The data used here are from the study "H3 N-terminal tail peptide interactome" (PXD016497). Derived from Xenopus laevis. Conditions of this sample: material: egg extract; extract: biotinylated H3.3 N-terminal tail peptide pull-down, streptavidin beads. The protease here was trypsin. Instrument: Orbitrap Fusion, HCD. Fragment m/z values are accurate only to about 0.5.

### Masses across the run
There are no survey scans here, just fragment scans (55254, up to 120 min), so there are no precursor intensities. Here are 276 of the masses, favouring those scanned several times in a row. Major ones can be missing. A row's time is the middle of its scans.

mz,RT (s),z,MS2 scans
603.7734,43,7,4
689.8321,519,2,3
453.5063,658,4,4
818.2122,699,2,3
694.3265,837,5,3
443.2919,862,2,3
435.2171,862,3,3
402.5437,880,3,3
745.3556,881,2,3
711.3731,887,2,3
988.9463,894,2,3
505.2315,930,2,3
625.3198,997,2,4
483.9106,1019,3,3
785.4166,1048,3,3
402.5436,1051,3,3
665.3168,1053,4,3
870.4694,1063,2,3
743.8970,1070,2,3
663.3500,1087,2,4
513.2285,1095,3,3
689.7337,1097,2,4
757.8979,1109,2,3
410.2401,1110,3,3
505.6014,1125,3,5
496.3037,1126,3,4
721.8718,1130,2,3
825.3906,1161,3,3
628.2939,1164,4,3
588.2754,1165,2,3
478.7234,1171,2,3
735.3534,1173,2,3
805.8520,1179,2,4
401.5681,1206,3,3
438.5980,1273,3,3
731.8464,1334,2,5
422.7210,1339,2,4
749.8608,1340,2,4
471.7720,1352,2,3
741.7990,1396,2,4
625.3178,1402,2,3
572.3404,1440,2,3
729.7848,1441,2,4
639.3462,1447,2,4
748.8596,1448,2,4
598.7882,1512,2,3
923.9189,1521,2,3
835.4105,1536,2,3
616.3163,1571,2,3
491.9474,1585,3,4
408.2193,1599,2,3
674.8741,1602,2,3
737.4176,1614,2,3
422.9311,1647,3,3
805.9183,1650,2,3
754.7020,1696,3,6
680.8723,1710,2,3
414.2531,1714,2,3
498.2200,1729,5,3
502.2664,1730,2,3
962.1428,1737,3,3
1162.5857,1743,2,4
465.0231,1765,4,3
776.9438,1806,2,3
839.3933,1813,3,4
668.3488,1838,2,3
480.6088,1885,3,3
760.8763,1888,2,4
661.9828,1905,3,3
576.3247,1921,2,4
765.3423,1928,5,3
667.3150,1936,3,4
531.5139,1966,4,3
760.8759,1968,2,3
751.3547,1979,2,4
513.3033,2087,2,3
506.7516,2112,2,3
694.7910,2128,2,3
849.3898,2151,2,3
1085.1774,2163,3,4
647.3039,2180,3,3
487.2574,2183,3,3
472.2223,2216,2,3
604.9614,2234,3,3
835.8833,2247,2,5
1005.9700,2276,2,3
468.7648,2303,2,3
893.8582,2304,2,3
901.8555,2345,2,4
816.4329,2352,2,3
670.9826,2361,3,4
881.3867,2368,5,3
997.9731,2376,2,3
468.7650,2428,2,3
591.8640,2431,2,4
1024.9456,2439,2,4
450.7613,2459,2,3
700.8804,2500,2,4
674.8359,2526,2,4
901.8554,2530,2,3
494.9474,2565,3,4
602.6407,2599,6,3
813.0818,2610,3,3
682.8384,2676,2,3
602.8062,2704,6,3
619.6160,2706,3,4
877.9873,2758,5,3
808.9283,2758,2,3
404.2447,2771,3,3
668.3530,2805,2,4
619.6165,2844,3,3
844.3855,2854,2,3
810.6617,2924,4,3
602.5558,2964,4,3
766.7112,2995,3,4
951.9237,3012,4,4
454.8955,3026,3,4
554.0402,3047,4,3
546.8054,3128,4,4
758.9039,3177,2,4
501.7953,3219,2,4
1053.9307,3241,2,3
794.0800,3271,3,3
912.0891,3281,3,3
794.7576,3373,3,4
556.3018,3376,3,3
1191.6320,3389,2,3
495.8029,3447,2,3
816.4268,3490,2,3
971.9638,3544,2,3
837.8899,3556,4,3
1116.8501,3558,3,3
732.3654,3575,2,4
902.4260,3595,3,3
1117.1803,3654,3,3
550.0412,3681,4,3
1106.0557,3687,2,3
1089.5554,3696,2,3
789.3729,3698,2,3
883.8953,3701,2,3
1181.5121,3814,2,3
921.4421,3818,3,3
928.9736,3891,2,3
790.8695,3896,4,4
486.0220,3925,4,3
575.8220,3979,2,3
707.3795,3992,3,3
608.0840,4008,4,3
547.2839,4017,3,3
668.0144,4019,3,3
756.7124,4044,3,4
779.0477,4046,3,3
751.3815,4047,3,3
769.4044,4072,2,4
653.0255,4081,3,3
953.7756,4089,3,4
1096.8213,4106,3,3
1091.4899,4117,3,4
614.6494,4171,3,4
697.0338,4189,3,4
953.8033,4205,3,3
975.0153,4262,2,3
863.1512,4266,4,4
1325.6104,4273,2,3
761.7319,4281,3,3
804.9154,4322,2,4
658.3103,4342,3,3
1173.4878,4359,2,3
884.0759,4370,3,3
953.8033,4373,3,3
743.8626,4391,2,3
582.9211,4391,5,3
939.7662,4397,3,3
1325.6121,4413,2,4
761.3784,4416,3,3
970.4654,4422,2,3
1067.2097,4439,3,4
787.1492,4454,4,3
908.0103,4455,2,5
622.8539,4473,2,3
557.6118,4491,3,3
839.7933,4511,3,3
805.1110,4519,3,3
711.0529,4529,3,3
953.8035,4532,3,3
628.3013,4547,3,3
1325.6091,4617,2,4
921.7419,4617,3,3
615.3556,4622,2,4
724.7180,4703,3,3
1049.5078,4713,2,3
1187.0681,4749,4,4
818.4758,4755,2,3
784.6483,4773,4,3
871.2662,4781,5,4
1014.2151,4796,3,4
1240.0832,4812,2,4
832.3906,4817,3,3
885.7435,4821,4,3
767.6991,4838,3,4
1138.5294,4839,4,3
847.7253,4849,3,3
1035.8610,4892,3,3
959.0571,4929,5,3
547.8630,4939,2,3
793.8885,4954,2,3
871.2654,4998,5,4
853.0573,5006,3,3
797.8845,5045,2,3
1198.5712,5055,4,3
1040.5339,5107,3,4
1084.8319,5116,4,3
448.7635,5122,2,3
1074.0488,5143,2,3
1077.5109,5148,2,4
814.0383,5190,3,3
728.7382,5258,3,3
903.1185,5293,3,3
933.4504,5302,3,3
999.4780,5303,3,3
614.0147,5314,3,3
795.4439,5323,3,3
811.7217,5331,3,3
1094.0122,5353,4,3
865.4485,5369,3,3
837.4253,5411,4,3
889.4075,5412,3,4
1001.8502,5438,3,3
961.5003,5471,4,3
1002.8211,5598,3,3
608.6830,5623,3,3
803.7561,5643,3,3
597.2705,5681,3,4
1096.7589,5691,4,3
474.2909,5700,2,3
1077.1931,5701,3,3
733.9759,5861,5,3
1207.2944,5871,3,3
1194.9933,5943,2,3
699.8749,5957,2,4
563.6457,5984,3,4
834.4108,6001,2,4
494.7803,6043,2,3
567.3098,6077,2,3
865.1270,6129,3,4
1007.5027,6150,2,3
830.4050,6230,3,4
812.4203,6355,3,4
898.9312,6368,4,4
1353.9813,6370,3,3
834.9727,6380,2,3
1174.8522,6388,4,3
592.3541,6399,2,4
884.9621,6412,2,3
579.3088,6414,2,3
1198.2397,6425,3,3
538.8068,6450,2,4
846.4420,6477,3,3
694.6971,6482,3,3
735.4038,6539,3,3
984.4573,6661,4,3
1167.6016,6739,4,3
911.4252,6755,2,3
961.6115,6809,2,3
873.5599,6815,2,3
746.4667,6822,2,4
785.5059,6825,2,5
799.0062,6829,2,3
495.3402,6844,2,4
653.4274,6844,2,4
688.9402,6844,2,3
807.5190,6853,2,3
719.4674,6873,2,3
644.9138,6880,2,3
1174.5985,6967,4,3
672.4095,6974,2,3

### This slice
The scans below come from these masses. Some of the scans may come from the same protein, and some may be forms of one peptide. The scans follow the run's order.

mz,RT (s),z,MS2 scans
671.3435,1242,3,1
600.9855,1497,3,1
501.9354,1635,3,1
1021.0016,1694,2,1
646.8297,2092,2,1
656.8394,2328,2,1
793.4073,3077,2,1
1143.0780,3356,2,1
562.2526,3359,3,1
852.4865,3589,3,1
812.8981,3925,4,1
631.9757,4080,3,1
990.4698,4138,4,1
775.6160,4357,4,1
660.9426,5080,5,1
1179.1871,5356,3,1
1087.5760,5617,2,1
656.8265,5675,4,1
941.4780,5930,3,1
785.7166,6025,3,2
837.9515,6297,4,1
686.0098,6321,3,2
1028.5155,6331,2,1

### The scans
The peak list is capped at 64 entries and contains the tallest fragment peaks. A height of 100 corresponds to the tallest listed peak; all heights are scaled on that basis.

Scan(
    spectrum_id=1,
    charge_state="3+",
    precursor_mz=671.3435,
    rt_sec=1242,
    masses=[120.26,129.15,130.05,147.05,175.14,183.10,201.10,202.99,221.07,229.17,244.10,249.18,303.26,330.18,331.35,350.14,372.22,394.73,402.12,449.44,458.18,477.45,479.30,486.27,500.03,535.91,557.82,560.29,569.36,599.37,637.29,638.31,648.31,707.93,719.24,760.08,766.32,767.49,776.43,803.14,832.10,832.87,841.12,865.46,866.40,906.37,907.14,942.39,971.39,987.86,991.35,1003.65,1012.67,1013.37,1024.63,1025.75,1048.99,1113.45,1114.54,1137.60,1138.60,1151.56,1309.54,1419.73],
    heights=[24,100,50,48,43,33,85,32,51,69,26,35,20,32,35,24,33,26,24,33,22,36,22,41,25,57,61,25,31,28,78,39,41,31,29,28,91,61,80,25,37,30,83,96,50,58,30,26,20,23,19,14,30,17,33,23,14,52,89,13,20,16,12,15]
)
Peak labels: 129.15 = y1-H2O | 147.05 = y1 | 183.10 = b2-H2O | 201.10 = b2 | 244.10 = y2 | 372.22 = y3 | 477.45 = y8 2+ | 569.36 = y10 2+ | 599.37 = y5 | 719.24 = y13 2+ | 760.08 = b7 | 776.43 = y14 2+ | 841.12 = y15 2+ | 906.37 = y16 2+ | 942.39 = y17 2+ | 971.39 = b9-NH3 | 1024.63 = y9 | 1025.75 = y9 13C | 1137.60 = y10 | 1419.73 = y13-H2O
Suggested sequence: (ac)-SAMENGQDLAEQPVKKPK
Confidence: very high

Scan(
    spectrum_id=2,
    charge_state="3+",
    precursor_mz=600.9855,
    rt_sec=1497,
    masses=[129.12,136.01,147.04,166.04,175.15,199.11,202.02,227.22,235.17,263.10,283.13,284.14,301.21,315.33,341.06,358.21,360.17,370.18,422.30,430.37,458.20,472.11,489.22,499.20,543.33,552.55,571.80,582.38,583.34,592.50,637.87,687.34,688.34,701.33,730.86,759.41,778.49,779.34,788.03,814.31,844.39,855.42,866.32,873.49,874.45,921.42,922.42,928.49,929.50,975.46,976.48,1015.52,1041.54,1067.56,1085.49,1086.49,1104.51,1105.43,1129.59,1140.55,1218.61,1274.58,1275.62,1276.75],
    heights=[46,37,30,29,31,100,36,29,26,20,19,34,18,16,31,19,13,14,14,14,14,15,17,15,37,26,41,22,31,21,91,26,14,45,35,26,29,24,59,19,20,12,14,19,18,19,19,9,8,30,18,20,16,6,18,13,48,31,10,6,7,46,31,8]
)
Peak labels: 129.12 = y1-H2O | 147.04 = y1 | 199.11 = a2 | 227.22 = b2 | 341.06 = b3 | 637.87 = y11 2+ | 687.34 = y12 2+ | 730.86 = y13 2+ | 759.41 = y6 | 788.03 = y14 2+ | 844.39 = y15 2+ | 874.45 = y7 | 975.46 = y8 | 976.48 = y8 13C | 1104.51 = y9 | 1105.43 = y9 13C | 1274.58 = y11 | 1275.62 = y11 13C
Suggested sequence: ILNSVGIETDQQRAEK
Confidence: very high

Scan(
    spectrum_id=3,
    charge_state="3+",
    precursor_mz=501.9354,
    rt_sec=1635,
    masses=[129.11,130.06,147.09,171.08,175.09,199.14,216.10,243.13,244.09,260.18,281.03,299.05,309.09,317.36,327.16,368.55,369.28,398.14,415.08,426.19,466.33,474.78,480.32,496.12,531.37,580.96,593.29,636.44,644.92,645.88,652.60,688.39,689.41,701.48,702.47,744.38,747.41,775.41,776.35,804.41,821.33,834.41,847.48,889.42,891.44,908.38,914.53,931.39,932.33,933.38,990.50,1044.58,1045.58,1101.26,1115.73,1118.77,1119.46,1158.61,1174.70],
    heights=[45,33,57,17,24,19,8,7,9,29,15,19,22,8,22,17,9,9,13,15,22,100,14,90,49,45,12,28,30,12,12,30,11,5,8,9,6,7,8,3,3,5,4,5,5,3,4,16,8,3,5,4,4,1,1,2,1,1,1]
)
Peak labels: 175.09 = y1 | 199.14 = b2-NH3 | 216.10 = b2 | 327.16 = b6 2+ or b3-NH3 | 426.19 = y6 2+ or b4-NH3 | 474.78 = y7 2+ | 496.12 = p-H2O 3+ | 531.37 = y8 2+ | 580.96 = y9 2+ | 644.92 = y10 2+ | 688.39 = y11 2+ | 834.41 = y6-NH3 | 931.39 = y7-NH3 | 932.33 = y7-NH3 13C | 1044.58 = y8-NH3
Suggested sequence: QSQVIPDREYLR
Confidence: very high

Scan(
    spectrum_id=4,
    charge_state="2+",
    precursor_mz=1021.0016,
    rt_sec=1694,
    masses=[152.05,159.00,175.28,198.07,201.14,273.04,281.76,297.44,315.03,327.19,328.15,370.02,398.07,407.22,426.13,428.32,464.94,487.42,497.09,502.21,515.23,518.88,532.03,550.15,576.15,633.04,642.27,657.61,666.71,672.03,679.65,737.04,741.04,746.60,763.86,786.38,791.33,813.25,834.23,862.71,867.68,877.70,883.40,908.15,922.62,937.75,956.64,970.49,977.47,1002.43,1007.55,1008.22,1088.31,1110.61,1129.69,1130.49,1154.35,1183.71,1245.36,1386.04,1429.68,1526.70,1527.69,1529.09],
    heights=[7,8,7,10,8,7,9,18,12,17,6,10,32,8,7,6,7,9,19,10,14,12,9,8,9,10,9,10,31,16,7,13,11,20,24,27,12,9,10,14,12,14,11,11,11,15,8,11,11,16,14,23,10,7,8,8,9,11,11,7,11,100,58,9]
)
Peak labels: 175.28 = y1 | 201.14 = b2 | 315.03 = b3 | 398.07 = b4-H2O | 497.09 = b5-H2O | 515.23 = b5 | 576.15 = y5 | 763.86 = y14 2+ | 786.38 = y7 | 813.25 = a8 or y15 2+ | 1110.61 = b11-NH3 | 1129.69 = y10 | 1429.68 = y13 | 1526.70 = y14 | 1527.69 = y14 13C
Suggested sequence: AENTVPTQASQQPLTDNAR
Confidence: very high

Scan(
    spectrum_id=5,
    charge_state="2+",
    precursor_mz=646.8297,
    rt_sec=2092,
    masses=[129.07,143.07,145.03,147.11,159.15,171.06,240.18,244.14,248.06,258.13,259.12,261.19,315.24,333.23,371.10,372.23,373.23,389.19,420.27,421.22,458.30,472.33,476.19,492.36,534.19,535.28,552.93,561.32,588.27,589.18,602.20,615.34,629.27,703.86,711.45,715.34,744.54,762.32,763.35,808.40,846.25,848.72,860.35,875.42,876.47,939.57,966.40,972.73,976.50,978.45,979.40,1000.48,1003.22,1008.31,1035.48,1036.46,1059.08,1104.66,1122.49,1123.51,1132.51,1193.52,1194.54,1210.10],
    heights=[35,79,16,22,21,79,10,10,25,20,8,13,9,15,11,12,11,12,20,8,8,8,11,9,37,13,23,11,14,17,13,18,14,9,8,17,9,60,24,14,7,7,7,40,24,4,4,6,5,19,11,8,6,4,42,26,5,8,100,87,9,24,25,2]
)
Peak labels: 129.07 = y1-H2O | 143.07 = a2 | 147.11 = y1 | 171.06 = b2 | 240.18 = b3-H2O | 258.13 = b3 | 333.23 = y3 | 420.27 = y4 | 421.22 = y4 13C | 534.19 = y5 | 535.28 = y5 13C | 629.27 = y6-H2O | 762.32 = y7 | 763.35 = y7 13C | 875.42 = y8 | 876.47 = y8 13C | 978.45 = y9 | 979.40 = y9 13C | 1035.48 = y10 | 1036.46 = y10 13C | 1104.66 = y11-H2O | 1122.49 = y11 | 1123.51 = y11 13C | 1193.52 = y12
Suggested sequence: VASGCLDINSSVK
Confidence: very high

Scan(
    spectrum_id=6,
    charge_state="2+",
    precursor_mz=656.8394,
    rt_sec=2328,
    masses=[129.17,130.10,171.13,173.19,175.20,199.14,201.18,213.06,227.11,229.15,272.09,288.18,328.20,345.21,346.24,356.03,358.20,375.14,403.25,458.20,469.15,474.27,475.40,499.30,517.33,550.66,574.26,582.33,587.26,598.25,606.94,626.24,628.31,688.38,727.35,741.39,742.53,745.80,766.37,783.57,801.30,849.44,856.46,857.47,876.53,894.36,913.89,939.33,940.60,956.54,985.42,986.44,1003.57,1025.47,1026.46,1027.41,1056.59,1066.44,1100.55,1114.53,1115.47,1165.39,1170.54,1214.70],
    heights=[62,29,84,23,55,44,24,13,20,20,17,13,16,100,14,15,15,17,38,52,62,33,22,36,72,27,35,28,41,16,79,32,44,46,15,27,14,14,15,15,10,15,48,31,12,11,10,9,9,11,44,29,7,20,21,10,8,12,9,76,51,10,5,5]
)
Peak labels: 171.13 = a2 | 175.20 = y1 | 199.14 = b2 | 272.09 = y2 | 328.20 = b3 | 499.30 = y4 | 628.31 = y5 | 741.39 = y6 | 742.53 = y6 13C | 856.46 = y7 | 857.47 = y7 13C | 985.42 = y8 | 986.44 = y8 13C | 1114.53 = y9 | 1115.47 = y9 13C
Suggested sequence: VVEEDIEINPR
Confidence: very high

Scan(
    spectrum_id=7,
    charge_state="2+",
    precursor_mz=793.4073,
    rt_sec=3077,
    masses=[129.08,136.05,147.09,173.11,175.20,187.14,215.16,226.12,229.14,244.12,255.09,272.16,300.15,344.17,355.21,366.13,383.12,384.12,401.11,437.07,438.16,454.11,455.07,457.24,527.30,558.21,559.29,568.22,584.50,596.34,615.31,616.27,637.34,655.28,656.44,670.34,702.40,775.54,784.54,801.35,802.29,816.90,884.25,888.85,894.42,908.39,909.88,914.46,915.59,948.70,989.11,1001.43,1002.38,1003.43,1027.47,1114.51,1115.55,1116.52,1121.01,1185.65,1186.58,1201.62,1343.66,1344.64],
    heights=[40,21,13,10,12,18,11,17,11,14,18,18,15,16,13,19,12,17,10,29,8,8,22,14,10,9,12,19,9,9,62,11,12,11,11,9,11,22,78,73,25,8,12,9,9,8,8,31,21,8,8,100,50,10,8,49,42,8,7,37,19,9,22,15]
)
Peak labels: 175.20 = y1 | 215.16 = a2 | 226.12 = b2-NH3 | 255.09 = y2-NH3 | 272.16 = y2 or a3 | 300.15 = b3 | 383.12 = b4-H2O | 384.12 = b4-NH3 | 401.11 = b4 | 454.11 = b5-H2O | 455.07 = b5-NH3 | 457.24 = y4 | 558.21 = y5 | 568.22 = b6-NH3 | 615.31 = y6 | 616.27 = y6 13C | 655.28 = b7-NH3 | 784.54 = p-H2O 2+ | 801.35 = y7 | 802.29 = y7 13C | 914.46 = y8 | 915.59 = y8 13C | 1001.43 = y9 | 1002.38 = y9 13C | 1114.51 = y10 | 1115.55 = y10 13C | 1185.65 = y11 | 1343.66 = y13 | 1344.64 = y13 13C
Suggested sequence: QNGTALSIWGTGQPR
Confidence: very high

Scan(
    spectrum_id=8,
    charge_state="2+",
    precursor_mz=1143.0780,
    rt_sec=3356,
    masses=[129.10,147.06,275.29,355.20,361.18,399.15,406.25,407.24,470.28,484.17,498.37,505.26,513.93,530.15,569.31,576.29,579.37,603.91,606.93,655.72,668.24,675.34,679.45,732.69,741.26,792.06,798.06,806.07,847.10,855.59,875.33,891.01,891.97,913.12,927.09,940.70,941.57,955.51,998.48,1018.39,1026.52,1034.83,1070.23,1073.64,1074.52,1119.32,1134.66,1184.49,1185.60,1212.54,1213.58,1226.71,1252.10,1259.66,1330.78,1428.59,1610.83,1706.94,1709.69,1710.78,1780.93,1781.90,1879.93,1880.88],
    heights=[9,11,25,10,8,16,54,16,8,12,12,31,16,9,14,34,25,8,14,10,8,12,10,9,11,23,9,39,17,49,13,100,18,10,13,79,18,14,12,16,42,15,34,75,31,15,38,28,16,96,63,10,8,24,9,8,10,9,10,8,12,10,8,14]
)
Peak labels: 129.10 = y1-H2O | 147.06 = y1 | 275.29 = y3 | 406.25 = y4 | 407.24 = b3 | 505.26 = y5 | 576.29 = y6 | 579.37 = b5 | 606.93 = b10 2+ | 675.34 = y7 | 806.07 = b14 2+ | 855.59 = b15 2+ | 875.33 = y9 | 891.01 = b16 2+ | 940.70 = b17 2+ | 955.51 = b8 | 998.48 = a9 | 1026.52 = b9 | 1070.23 = b20 2+ | 1073.64 = y11 | 1074.52 = y11 13C | 1212.54 = b10 | 1213.58 = b10 13C | 1259.66 = y12 | 1330.78 = y13 | 1610.83 = b14 | 1706.94 = y16 | 1780.93 = b16 | 1781.90 = b16 13C | 1879.93 = b17
Suggested sequence: HLRGDVNYAWPTAEVAVMGAK
Confidence: very high

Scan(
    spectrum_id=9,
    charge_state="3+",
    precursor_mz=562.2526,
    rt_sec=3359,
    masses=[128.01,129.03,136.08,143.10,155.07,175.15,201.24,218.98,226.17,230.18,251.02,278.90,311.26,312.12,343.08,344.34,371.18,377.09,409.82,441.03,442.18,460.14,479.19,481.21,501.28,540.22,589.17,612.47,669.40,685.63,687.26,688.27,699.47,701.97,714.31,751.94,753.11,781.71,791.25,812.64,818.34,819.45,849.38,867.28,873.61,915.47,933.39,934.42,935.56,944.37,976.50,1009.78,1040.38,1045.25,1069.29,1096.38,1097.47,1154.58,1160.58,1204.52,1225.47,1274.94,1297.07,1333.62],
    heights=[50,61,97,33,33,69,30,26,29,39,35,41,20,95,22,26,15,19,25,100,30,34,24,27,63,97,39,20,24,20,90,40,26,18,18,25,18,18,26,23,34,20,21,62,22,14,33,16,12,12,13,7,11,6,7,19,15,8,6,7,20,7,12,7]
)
Peak labels: 136.08 = imm Y | 155.07 = b2 | 175.15 = y1 | 312.12 = y2 | 344.34 = y5 2+ | 371.18 = b4-H2O | 377.09 = b7 2+ | 409.82 = y6 2+ | 441.03 = y3 | 460.14 = b5 | 540.22 = y4 | 589.17 = b6 | 687.26 = y5 | 688.27 = y5 13C | 818.34 = y6 | 819.45 = y6 13C | 867.28 = b8 | 933.39 = y7 | 934.42 = y7 13C | 1096.38 = y8 | 1097.47 = y8 13C | 1225.47 = y9
Suggested sequence: PGSFAEYDMFVEHR
Confidence: very high

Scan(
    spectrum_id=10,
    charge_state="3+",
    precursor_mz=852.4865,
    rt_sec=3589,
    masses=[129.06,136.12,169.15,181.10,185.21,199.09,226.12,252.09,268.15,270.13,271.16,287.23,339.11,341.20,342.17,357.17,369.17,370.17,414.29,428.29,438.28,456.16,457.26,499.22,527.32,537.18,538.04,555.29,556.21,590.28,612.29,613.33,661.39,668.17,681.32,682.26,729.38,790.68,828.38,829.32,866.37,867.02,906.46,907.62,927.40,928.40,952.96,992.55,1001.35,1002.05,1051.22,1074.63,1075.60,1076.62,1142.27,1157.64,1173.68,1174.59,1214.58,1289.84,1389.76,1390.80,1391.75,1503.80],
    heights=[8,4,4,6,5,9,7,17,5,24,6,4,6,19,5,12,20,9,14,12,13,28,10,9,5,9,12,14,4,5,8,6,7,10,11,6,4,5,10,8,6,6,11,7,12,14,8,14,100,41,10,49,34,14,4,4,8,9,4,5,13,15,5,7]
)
Peak labels: 129.06 = y1-H2O | 169.15 = b2-H2O | 341.20 = y7 2+ | 357.17 = a4 | 414.29 = y4 | 428.29 = a5 | 438.28 = b5-H2O | 456.16 = b5 | 457.26 = b5 13C | 537.18 = b6-H2O | 538.04 = y11 2+ | 555.29 = b6 | 556.21 = b6 13C | 681.32 = y7 | 682.26 = y7 13C | 866.37 = y17 2+ | 906.46 = y9 | 907.62 = y9 13C | 952.96 = y19 2+ | 992.55 = y20-NH3 2+ or y20-H2O 2+ | 1001.35 = y20 2+ | 1074.63 = y11 | 1075.60 = y11 13C | 1173.68 = y12 | 1389.76 = y14
Suggested sequence: VSPTAVPTATQITDVPAPKPVAPAVK
Confidence: high

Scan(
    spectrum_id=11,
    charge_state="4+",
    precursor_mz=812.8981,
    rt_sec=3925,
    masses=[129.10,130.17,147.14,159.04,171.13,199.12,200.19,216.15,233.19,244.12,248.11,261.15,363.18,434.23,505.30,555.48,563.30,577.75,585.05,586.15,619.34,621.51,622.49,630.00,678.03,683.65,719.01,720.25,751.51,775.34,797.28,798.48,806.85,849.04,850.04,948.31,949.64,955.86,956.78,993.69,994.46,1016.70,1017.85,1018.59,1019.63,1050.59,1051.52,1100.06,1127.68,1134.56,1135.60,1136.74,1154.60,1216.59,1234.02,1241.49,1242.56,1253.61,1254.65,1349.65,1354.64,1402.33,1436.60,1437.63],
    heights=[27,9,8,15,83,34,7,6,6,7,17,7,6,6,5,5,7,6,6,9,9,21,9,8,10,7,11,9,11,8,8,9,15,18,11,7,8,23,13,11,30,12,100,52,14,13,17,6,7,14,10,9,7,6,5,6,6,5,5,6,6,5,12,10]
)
Peak labels: 129.10 = y1-H2O | 147.14 = y1 | 159.04 = imm W | 171.13 = a2 | 199.12 = b2 | 248.11 = y2 | 363.18 = y3 | 434.23 = y4 | 505.30 = y5 | 563.30 = b11 2+ | 619.34 = y6 | 719.01 = y14 2+ | 775.34 = y15 2+ | 849.04 = y16 2+ | 948.31 = y9 | 955.86 = y26 3+ | 994.46 = b18 2+ | 1017.85 = y28 3+ | 1050.59 = y29 3+ | 1134.56 = y11 | 1135.60 = y11 13C | 1253.61 = b12 | 1349.65 = y13 | 1436.60 = y14 | 1437.63 = y14 13C
Suggested sequence: VVADGEGRPDEQWIFISSKDADLTNAADTK
Confidence: very high

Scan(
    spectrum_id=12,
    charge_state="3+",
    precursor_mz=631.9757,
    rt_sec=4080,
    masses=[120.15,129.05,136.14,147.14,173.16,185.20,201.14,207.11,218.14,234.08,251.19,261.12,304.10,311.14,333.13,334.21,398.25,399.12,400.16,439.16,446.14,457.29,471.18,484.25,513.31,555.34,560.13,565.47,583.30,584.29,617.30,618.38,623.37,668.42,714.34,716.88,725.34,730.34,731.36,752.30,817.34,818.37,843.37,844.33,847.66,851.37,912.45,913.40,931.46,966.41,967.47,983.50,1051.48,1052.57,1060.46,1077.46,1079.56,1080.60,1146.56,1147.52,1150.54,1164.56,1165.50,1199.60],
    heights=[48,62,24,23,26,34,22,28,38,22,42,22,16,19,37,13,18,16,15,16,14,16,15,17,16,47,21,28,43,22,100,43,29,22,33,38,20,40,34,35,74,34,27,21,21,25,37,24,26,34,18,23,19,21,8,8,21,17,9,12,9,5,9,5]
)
Peak labels: 120.15 = imm F | 129.05 = y1-H2O | 147.14 = y1 | 201.14 = y2-NH3 | 218.14 = y2 | 251.19 = b2 | 333.13 = y3 | 398.25 = b3 | 446.14 = y4 | 583.30 = b5 | 584.29 = b5 13C | 617.30 = y6 | 618.38 = y6 13C | 714.34 = b6 | 730.34 = y7 | 817.34 = y8 | 818.37 = y8 13C | 843.37 = b7 | 1051.48 = y10 | 1060.46 = b9-NH3 | 1077.46 = b9 | 1147.52 = b10-NH3 | 1164.56 = b10
Suggested sequence: IHFGQMESFSLGNLDAK
Confidence: very high

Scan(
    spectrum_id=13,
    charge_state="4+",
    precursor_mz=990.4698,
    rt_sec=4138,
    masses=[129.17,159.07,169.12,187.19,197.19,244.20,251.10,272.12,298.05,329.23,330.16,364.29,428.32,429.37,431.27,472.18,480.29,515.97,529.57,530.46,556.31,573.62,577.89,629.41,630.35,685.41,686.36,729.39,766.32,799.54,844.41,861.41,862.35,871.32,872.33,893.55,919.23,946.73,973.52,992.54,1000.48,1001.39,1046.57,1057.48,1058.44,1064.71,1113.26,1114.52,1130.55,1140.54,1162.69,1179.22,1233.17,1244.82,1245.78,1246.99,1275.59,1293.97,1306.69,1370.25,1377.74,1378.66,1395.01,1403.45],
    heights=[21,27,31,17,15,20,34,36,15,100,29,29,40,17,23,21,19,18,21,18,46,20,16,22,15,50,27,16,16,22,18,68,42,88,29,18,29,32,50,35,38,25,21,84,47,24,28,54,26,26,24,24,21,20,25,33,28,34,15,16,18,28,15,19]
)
Peak labels: nothing assigned
Suggested sequence: unassigned

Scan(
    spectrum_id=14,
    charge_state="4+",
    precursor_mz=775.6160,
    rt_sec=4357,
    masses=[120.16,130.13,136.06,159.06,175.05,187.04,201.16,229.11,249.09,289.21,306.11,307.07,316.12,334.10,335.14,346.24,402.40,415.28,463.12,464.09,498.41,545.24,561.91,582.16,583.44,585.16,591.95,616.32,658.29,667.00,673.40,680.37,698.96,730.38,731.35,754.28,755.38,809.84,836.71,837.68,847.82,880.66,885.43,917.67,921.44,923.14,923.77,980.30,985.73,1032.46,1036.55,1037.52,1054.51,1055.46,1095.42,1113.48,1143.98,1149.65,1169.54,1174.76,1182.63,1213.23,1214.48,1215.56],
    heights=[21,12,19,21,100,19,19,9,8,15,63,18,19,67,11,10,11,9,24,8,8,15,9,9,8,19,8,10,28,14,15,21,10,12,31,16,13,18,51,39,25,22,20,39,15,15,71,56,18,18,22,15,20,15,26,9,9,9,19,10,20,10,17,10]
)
Peak labels: 136.06 = imm Y | 159.06 = imm W | 175.05 = y1 | 306.11 = a2 | 316.12 = b2-H2O | 334.10 = b2 | 463.12 = b3 | 464.09 = b3 13C | 545.24 = y4 | 591.95 = y10 2+ or b10-H2O 2+ | 658.29 = y5 | 673.40 = y11 2+ | 698.96 = y19 3+ | 754.28 = b13-H2O 2+ | 836.71 = y15 2+ | 1054.51 = y9 | 1055.46 = y9 13C | 1143.98 = b21-H2O 2+ | 1169.54 = y21 2+ | 1182.63 = y10 | 1213.23 = y22 2+
Suggested sequence: FWEVISDEHGIDPTGAYQGDSHLQLER
Confidence: very high

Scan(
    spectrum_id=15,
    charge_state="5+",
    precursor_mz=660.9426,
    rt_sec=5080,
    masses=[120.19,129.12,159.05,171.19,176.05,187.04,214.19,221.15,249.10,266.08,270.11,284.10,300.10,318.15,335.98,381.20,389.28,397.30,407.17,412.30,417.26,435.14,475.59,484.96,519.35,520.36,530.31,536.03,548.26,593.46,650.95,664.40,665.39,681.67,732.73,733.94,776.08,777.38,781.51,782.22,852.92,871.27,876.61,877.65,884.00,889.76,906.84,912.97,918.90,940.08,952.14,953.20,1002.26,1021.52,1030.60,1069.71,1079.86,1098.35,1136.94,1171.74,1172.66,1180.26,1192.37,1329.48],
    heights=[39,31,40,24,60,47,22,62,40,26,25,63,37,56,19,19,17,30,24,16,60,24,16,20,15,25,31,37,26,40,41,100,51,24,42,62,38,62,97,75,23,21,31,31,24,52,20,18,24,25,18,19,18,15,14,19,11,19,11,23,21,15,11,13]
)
Peak labels: 120.19 = imm F | 129.12 = y1-H2O | 221.15 = a2 | 249.10 = b2 | 266.08 = y2-H2O | 284.10 = y2 | 318.15 = b3-H2O | 389.28 = y7 2+ | 397.30 = y3 | 407.17 = a4 | 435.14 = b4 | 530.31 = b5-H2O | 536.03 = y10 2+ | 548.26 = b5 | 593.46 = y11 2+ | 650.95 = y12 2+ | 664.40 = y6 | 665.39 = y6 13C | 732.73 = y20 3+ | 777.38 = y7 | 781.51 = y21 3+ | 876.61 = y8 | 1069.71 = y19 2+ | 1098.35 = y20 2+ | 1171.74 = y21 2+
Suggested sequence: FTSVIPTNVFGPHDNFNIDDGHVLPGLIHK
Confidence: very high

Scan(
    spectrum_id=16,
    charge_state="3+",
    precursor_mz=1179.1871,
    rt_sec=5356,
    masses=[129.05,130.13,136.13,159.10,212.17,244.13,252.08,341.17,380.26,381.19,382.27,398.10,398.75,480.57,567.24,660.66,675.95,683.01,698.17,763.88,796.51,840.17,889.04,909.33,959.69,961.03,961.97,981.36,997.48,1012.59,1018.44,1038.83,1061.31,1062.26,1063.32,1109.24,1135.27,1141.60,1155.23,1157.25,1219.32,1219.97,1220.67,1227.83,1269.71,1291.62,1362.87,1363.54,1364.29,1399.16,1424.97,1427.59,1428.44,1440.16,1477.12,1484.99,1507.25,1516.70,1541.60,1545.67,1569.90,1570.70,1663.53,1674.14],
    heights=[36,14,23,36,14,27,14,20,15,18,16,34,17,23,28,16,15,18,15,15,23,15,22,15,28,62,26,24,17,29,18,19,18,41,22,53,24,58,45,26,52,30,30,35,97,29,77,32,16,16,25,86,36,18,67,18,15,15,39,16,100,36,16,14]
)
Peak labels: 159.10 = imm W | 212.17 = b2 | 380.26 = b3-H2O | 381.19 = b3-NH3 | 480.57 = y8 2+ | 567.24 = b5-NH3 | 889.04 = y15 2+ | 959.69 = y8 | 961.03 = y17 2+ | 1018.44 = y18 2+ | 1062.26 = y19 2+ | 1109.24 = y29 3+ | 1141.60 = y30 3+ | 1155.23 = y20 2+ | 1219.32 = y22 2+ | 1227.83 = b11 | 1269.71 = y23 2+ | 1362.87 = y24 2+ | 1427.59 = y25 2+ | 1477.12 = y26 2+ | 1541.60 = y27 2+ | 1569.90 = y28 2+
Suggested sequence: NPWGEVEWTGAWSDGSSEWNSVDAADREELR
Confidence: high

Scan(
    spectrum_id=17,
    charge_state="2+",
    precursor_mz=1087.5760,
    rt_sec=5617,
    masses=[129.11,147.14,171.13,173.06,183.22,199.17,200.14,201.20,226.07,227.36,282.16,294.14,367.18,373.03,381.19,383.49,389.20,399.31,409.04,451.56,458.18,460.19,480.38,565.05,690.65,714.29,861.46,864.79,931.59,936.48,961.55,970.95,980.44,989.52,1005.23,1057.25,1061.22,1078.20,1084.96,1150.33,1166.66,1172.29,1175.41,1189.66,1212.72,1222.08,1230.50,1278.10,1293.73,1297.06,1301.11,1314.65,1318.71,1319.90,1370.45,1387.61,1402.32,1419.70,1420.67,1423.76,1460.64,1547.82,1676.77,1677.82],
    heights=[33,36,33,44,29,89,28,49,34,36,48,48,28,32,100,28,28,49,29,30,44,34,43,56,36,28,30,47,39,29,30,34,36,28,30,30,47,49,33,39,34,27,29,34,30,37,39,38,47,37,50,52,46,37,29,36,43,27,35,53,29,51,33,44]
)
Peak labels: 129.11 = y1-H2O | 147.14 = y1 | 171.13 = a2 | 199.17 = b2 | 381.19 = b4-H2O | 399.31 = b4 | 480.38 = b5-H2O | 931.59 = y9 | 1189.66 = y11 | 1318.71 = y12 | 1319.90 = y12 13C | 1419.70 = y13 | 1547.82 = y14 | 1676.77 = y15
Suggested sequence: VVVTVEQTEEELDTAASIIK
Confidence: very high

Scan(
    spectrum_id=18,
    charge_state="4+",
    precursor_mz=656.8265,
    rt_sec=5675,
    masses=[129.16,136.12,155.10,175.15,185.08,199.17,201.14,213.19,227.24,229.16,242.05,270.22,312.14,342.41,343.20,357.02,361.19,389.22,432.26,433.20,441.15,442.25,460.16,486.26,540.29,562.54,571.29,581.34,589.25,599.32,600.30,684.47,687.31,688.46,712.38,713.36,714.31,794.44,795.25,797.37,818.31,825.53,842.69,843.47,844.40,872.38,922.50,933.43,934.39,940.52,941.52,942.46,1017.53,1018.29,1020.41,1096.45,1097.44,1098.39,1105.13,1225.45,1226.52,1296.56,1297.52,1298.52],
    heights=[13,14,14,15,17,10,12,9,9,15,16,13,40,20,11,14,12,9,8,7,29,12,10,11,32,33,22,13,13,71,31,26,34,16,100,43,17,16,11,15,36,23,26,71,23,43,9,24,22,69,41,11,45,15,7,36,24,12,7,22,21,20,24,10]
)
Against scan 9, the neutral mass is about 939.54 Da heavier. The peaks in common include that scan's y2, y3, y4, y5, y6, y7, y8 and y9.
Peak labels: 136.12 = imm Y | 175.15 = y1 | 312.14 = y2 | 441.15 = y3 | 442.25 = y3 13C | 486.26 = b4 | 540.29 = y4 | 562.54 = y14 3+ | 571.29 = a5 | 581.34 = b5-H2O | 599.32 = b5 | 600.30 = b5 13C | 687.31 = y5 | 688.46 = y5 13C | 712.38 = b6 | 713.36 = b6 13C | 794.44 = y13 2+ | 818.31 = y6 | 825.53 = b7 | 842.69 = y14 2+ | 922.50 = b8-H2O | 933.43 = y7 | 940.52 = b8 | 941.52 = b8 13C | 1020.41 = b9-NH3 | 1096.45 = y8 | 1097.44 = y8 13C | 1225.45 = y9 | 1226.52 = y9 13C | 1296.56 = y10
Suggested sequence: ERISLLLDPGSFAEYDMFVEHR
Confidence: very high

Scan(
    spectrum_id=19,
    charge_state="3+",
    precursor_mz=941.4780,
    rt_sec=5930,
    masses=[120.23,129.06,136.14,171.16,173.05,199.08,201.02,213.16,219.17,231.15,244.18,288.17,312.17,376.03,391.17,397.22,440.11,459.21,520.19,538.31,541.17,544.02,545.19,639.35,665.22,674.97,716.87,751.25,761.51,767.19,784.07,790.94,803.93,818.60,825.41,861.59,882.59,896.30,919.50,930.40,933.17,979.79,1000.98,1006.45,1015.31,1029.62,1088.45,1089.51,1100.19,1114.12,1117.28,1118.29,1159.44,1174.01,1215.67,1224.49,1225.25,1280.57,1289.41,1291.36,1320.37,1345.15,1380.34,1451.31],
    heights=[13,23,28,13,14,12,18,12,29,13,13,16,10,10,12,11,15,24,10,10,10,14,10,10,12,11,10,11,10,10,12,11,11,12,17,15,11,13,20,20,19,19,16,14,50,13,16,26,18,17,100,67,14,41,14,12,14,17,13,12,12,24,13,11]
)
Peak labels: 120.23 = imm F | 129.06 = y1-H2O | 136.14 = imm Y | 219.17 = a2 | 376.03 = b3 | 397.22 = y3 | 459.21 = b4-H2O | 784.07 = y14 2+ | 825.41 = y8 | 930.40 = y16 2+ | 979.79 = y17 2+ | 1015.31 = y18 2+ | 1088.45 = y19 2+ | 1117.28 = y20 2+ | 1174.01 = y21 2+ | 1224.49 = y22 2+
Suggested sequence: DMETIGFAVYEVPREFLGQSGVHLK
Confidence: high

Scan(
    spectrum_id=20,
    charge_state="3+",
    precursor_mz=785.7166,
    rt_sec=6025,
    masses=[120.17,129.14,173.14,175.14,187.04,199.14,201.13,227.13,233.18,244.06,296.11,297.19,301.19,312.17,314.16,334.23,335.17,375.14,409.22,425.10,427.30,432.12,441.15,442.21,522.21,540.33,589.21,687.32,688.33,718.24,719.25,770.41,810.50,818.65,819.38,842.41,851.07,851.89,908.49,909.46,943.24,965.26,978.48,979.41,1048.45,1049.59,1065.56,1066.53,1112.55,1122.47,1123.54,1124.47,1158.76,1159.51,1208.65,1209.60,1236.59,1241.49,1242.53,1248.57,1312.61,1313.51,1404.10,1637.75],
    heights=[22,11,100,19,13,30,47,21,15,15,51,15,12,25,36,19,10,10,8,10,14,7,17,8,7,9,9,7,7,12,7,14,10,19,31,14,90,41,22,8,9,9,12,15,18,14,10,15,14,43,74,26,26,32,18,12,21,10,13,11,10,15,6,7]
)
Against scan 18, this peptide measures about 269.15 Da lighter. Recurring here: that scan's y1, y2, y3 and y5.
Peak labels: 120.17 = imm F | 173.14 = a2 | 175.14 = y1 | 201.13 = b2 | 296.11 = b3-H2O | 312.17 = y2 | 314.16 = b3 | 427.30 = b4 | 441.15 = y3 | 540.33 = y4 or b5 | 687.32 = y5 | 851.07 = y14 2+ | 908.49 = y15 2+ or b16 2+ | 965.26 = y16 2+ | 1112.55 = y8 | 1241.49 = y9 | 1312.61 = y10
Suggested sequence: ISLLLDPGSFAEYDM(ox)FVEHR
Confidence: very high

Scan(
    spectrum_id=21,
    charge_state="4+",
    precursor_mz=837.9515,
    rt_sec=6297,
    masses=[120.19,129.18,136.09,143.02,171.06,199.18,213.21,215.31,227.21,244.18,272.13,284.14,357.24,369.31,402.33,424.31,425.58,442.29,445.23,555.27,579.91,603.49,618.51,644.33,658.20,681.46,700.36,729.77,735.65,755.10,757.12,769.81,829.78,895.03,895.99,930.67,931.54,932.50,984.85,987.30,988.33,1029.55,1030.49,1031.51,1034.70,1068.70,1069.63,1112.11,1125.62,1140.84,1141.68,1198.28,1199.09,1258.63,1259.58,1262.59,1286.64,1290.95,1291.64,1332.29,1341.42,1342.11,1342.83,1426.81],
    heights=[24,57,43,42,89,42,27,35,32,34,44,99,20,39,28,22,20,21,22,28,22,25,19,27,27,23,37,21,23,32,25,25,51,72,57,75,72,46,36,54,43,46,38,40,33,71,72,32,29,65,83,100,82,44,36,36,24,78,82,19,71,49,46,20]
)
Peak labels: 120.19 = imm F | 136.09 = imm Y | 143.02 = a2 | 171.06 = b2 | 284.14 = b3 | 369.31 = y3-H2O or a4 | 555.27 = b6 | 644.33 = y11 2+ | 757.12 = y13 2+ | 895.03 = y15 2+ | 930.67 = y16 2+ | 984.85 = y27 3+ | 987.30 = y17 2+ | 1029.55 = y9 | 1030.49 = y9 13C | 1068.70 = y18 2+ | 1069.63 = b11 | 1112.11 = y19 2+ | 1140.84 = y20 2+ | 1198.28 = y21 2+ | 1262.59 = y22 2+ | 1286.64 = y11 | 1290.95 = y23 2+ | 1332.29 = y24-H2O 2+ | 1341.42 = y24 2+
Suggested sequence: VALITGITGQDGSYLAEFLLEKGYEVHGIVR
Confidence: very high

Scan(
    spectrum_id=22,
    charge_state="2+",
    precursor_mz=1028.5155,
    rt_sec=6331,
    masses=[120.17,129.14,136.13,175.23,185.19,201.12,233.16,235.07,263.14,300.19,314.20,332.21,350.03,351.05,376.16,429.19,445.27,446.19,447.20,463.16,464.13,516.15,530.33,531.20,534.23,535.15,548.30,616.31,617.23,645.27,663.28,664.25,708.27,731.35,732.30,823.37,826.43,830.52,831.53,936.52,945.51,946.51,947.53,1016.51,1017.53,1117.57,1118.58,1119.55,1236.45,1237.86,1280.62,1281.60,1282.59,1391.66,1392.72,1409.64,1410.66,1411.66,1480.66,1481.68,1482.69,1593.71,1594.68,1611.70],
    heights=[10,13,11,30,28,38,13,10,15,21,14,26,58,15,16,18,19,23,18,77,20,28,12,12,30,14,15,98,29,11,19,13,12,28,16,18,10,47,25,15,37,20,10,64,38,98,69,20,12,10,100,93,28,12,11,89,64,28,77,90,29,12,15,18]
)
Peak labels: 120.17 = imm F | 136.13 = imm Y | 175.23 = y1 | 201.12 = b2 | 429.19 = y4-NH3 | 445.27 = b4-H2O | 446.19 = y4 | 463.16 = b4 | 464.13 = b4 13C | 548.30 = a5 | 616.31 = y6 | 617.23 = y6 13C | 731.35 = y7 | 732.30 = y7 13C | 830.52 = y8 | 831.53 = y8 13C | 945.51 = y9 | 946.51 = y9 13C | 1016.51 = y10 | 1017.53 = y10 13C | 1117.57 = y11 | 1118.58 = y11 13C | 1280.62 = y12 | 1281.60 = y12 13C | 1391.66 = y13-H2O | 1392.72 = y13-H2O 13C | 1409.64 = y13 | 1410.66 = y13 13C | 1480.66 = y14 | 1593.71 = y15
Suggested sequence: ISFDLAEYTADVDGLGTLR
Confidence: very high

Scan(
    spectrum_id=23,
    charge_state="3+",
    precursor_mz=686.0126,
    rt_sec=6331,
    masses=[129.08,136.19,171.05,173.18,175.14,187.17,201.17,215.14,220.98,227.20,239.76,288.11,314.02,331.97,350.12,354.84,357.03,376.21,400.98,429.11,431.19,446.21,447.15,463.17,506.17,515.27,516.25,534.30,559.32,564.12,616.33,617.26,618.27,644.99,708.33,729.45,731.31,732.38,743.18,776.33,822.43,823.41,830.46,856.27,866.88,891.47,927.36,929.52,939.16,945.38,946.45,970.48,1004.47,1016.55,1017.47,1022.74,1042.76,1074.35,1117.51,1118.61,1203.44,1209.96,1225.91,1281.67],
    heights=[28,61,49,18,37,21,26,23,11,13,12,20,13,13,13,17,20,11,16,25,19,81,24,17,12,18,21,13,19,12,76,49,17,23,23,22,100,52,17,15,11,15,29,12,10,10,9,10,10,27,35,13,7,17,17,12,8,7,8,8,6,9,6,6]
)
The same neutral mass as scan 22, in a different charge state and at about the same time. Shared peaks include scan 22's y1, y4, y6, y7, y8, y9, y10 and y11.
Peak labels: 136.19 = imm Y | 173.18 = a2 | 175.14 = y1 | 201.17 = b2 | 288.11 = y2 | 446.21 = y4 | 447.15 = y4 13C | 463.17 = b4 | 559.32 = y5 | 616.33 = y6 | 731.31 = y7 | 732.38 = y7 13C | 776.33 = b7 | 830.46 = y8 | 945.38 = y9 | 1016.55 = y10 | 1117.51 = y11
Suggested sequence: ISFDLAEYTADVDGLGTLR
Confidence: very high

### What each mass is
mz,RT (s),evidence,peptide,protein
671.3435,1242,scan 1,(ac)-SAMENGQDLAEQPVKKPK,Eyes absent homolog (A0A974DNB4)
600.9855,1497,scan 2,ILNSVGIETDQQRAEK,rplp2.S
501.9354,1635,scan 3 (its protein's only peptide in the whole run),QSQVIPDREYLR,pyridoxal 5'-phosphate synthase (A0A974BST6) (rests on one peptide)
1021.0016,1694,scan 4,AENTVPTQASQQPLTDNAR,Eyes absent homolog (A0A974DNB4)
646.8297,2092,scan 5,VASGCLDINSSVK,"Propionyl-CoA carboxylase beta chain, mitochondrial (A0A974CYU0)"
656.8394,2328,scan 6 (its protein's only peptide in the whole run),VVEEDIEINPR,Srp40 C-terminal domain-containing protein (A0A974CEV0) (rests on one peptide)
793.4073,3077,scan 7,QNGTALSIWGTGQPR,GDP-L-fucose synthase (Q32N37)
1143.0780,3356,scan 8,HLRGDVNYAWPTAEVAVMGAK,"Propionyl-CoA carboxylase beta chain, mitochondrial (A0A974CYU0)"
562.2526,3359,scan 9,PGSFAEYDMFVEHR,"Propionyl-CoA carboxylase beta chain, mitochondrial (A0A974CYU0)"
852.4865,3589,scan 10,VSPTAVPTATQITDVPAPKPVAPAVK,Dihydrolipoamide acetyltransferase component of pyruvate dehydrogenase complex (A0A974HL21)
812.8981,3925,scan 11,VVADGEGRPDEQWIFISSKDADLTNAADTK,GDP-L-fucose synthase (Q32N37)
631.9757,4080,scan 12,IHFGQMESFSLGNLDAK,gmds.S
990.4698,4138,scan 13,not assigned,-
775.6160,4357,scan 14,FWEVISDEHGIDPTGAYQGDSHLQLER,a variant or close relative of tubb4
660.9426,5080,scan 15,FTSVIPTNVFGPHDNFNIDDGHVLPGLIHK,GDP-L-fucose synthase (Q32N37)
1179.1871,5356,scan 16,NPWGEVEWTGAWSDGSSEWNSVDAADREELR,Calpain-1 catalytic subunit (Q6AX93)
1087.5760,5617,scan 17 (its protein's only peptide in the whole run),VVVTVEQTEEELDTAASIIK,sptlc1.L (rests on one peptide)
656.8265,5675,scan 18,ERISLLLDPGSFAEYDMFVEHR,"Propionyl-CoA carboxylase beta chain, mitochondrial (A0A974CYU0)"
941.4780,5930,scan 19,DMETIGFAVYEVPREFLGQSGVHLK,a variant or close relative of Calpain-1 catalytic subunit (Q6AX93)
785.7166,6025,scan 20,ISLLLDPGSFAEYDM(ox)FVEHR,"Propionyl-CoA carboxylase beta chain, mitochondrial (A0A974CYU0)"
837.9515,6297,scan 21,VALITGITGQDGSYLAEFLLEKGYEVHGIVR,gmds.S
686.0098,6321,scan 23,ISFDLAEYTADVDGLGTLR,gmds.S
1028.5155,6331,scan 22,ISFDLAEYTADVDGLGTLR,gmds.S

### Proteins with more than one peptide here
- Scans 1 and 4: 2 peptides of Eyes absent homolog (XELAEV_18012051mg, A0A974DNB4). These scans cover residues 2-19 and 241-259 of its 566 residues.
- Scans 5, 8, 9, 18 and 20: 5 peptides of Propionyl-CoA carboxylase beta chain, mitochondrial (XELAEV_18027978mg, A0A974CYU0). These scans cover residues 70-91, 363-375 and 448-468 of its 541 residues.
- Scans 7, 11 and 15: 3 peptides of GDP-L-fucose synthase (LOC398450, Q32N37). These scans cover residues 41-70, 180-209 and 215-229 of its 336 residues.
- Scans 12, 21, 22 and 23: 3 peptides of GDP-mannose 4,6 dehydratase (gmds.S, Q6GPT8). These scans cover residues 22-52, 113-131 and 227-243 of its 369 residues.
- Scans 16 and 19: 2 peptides of Calpain-1 catalytic subunit (MGC81785, Q6AX93) or of its close relatives.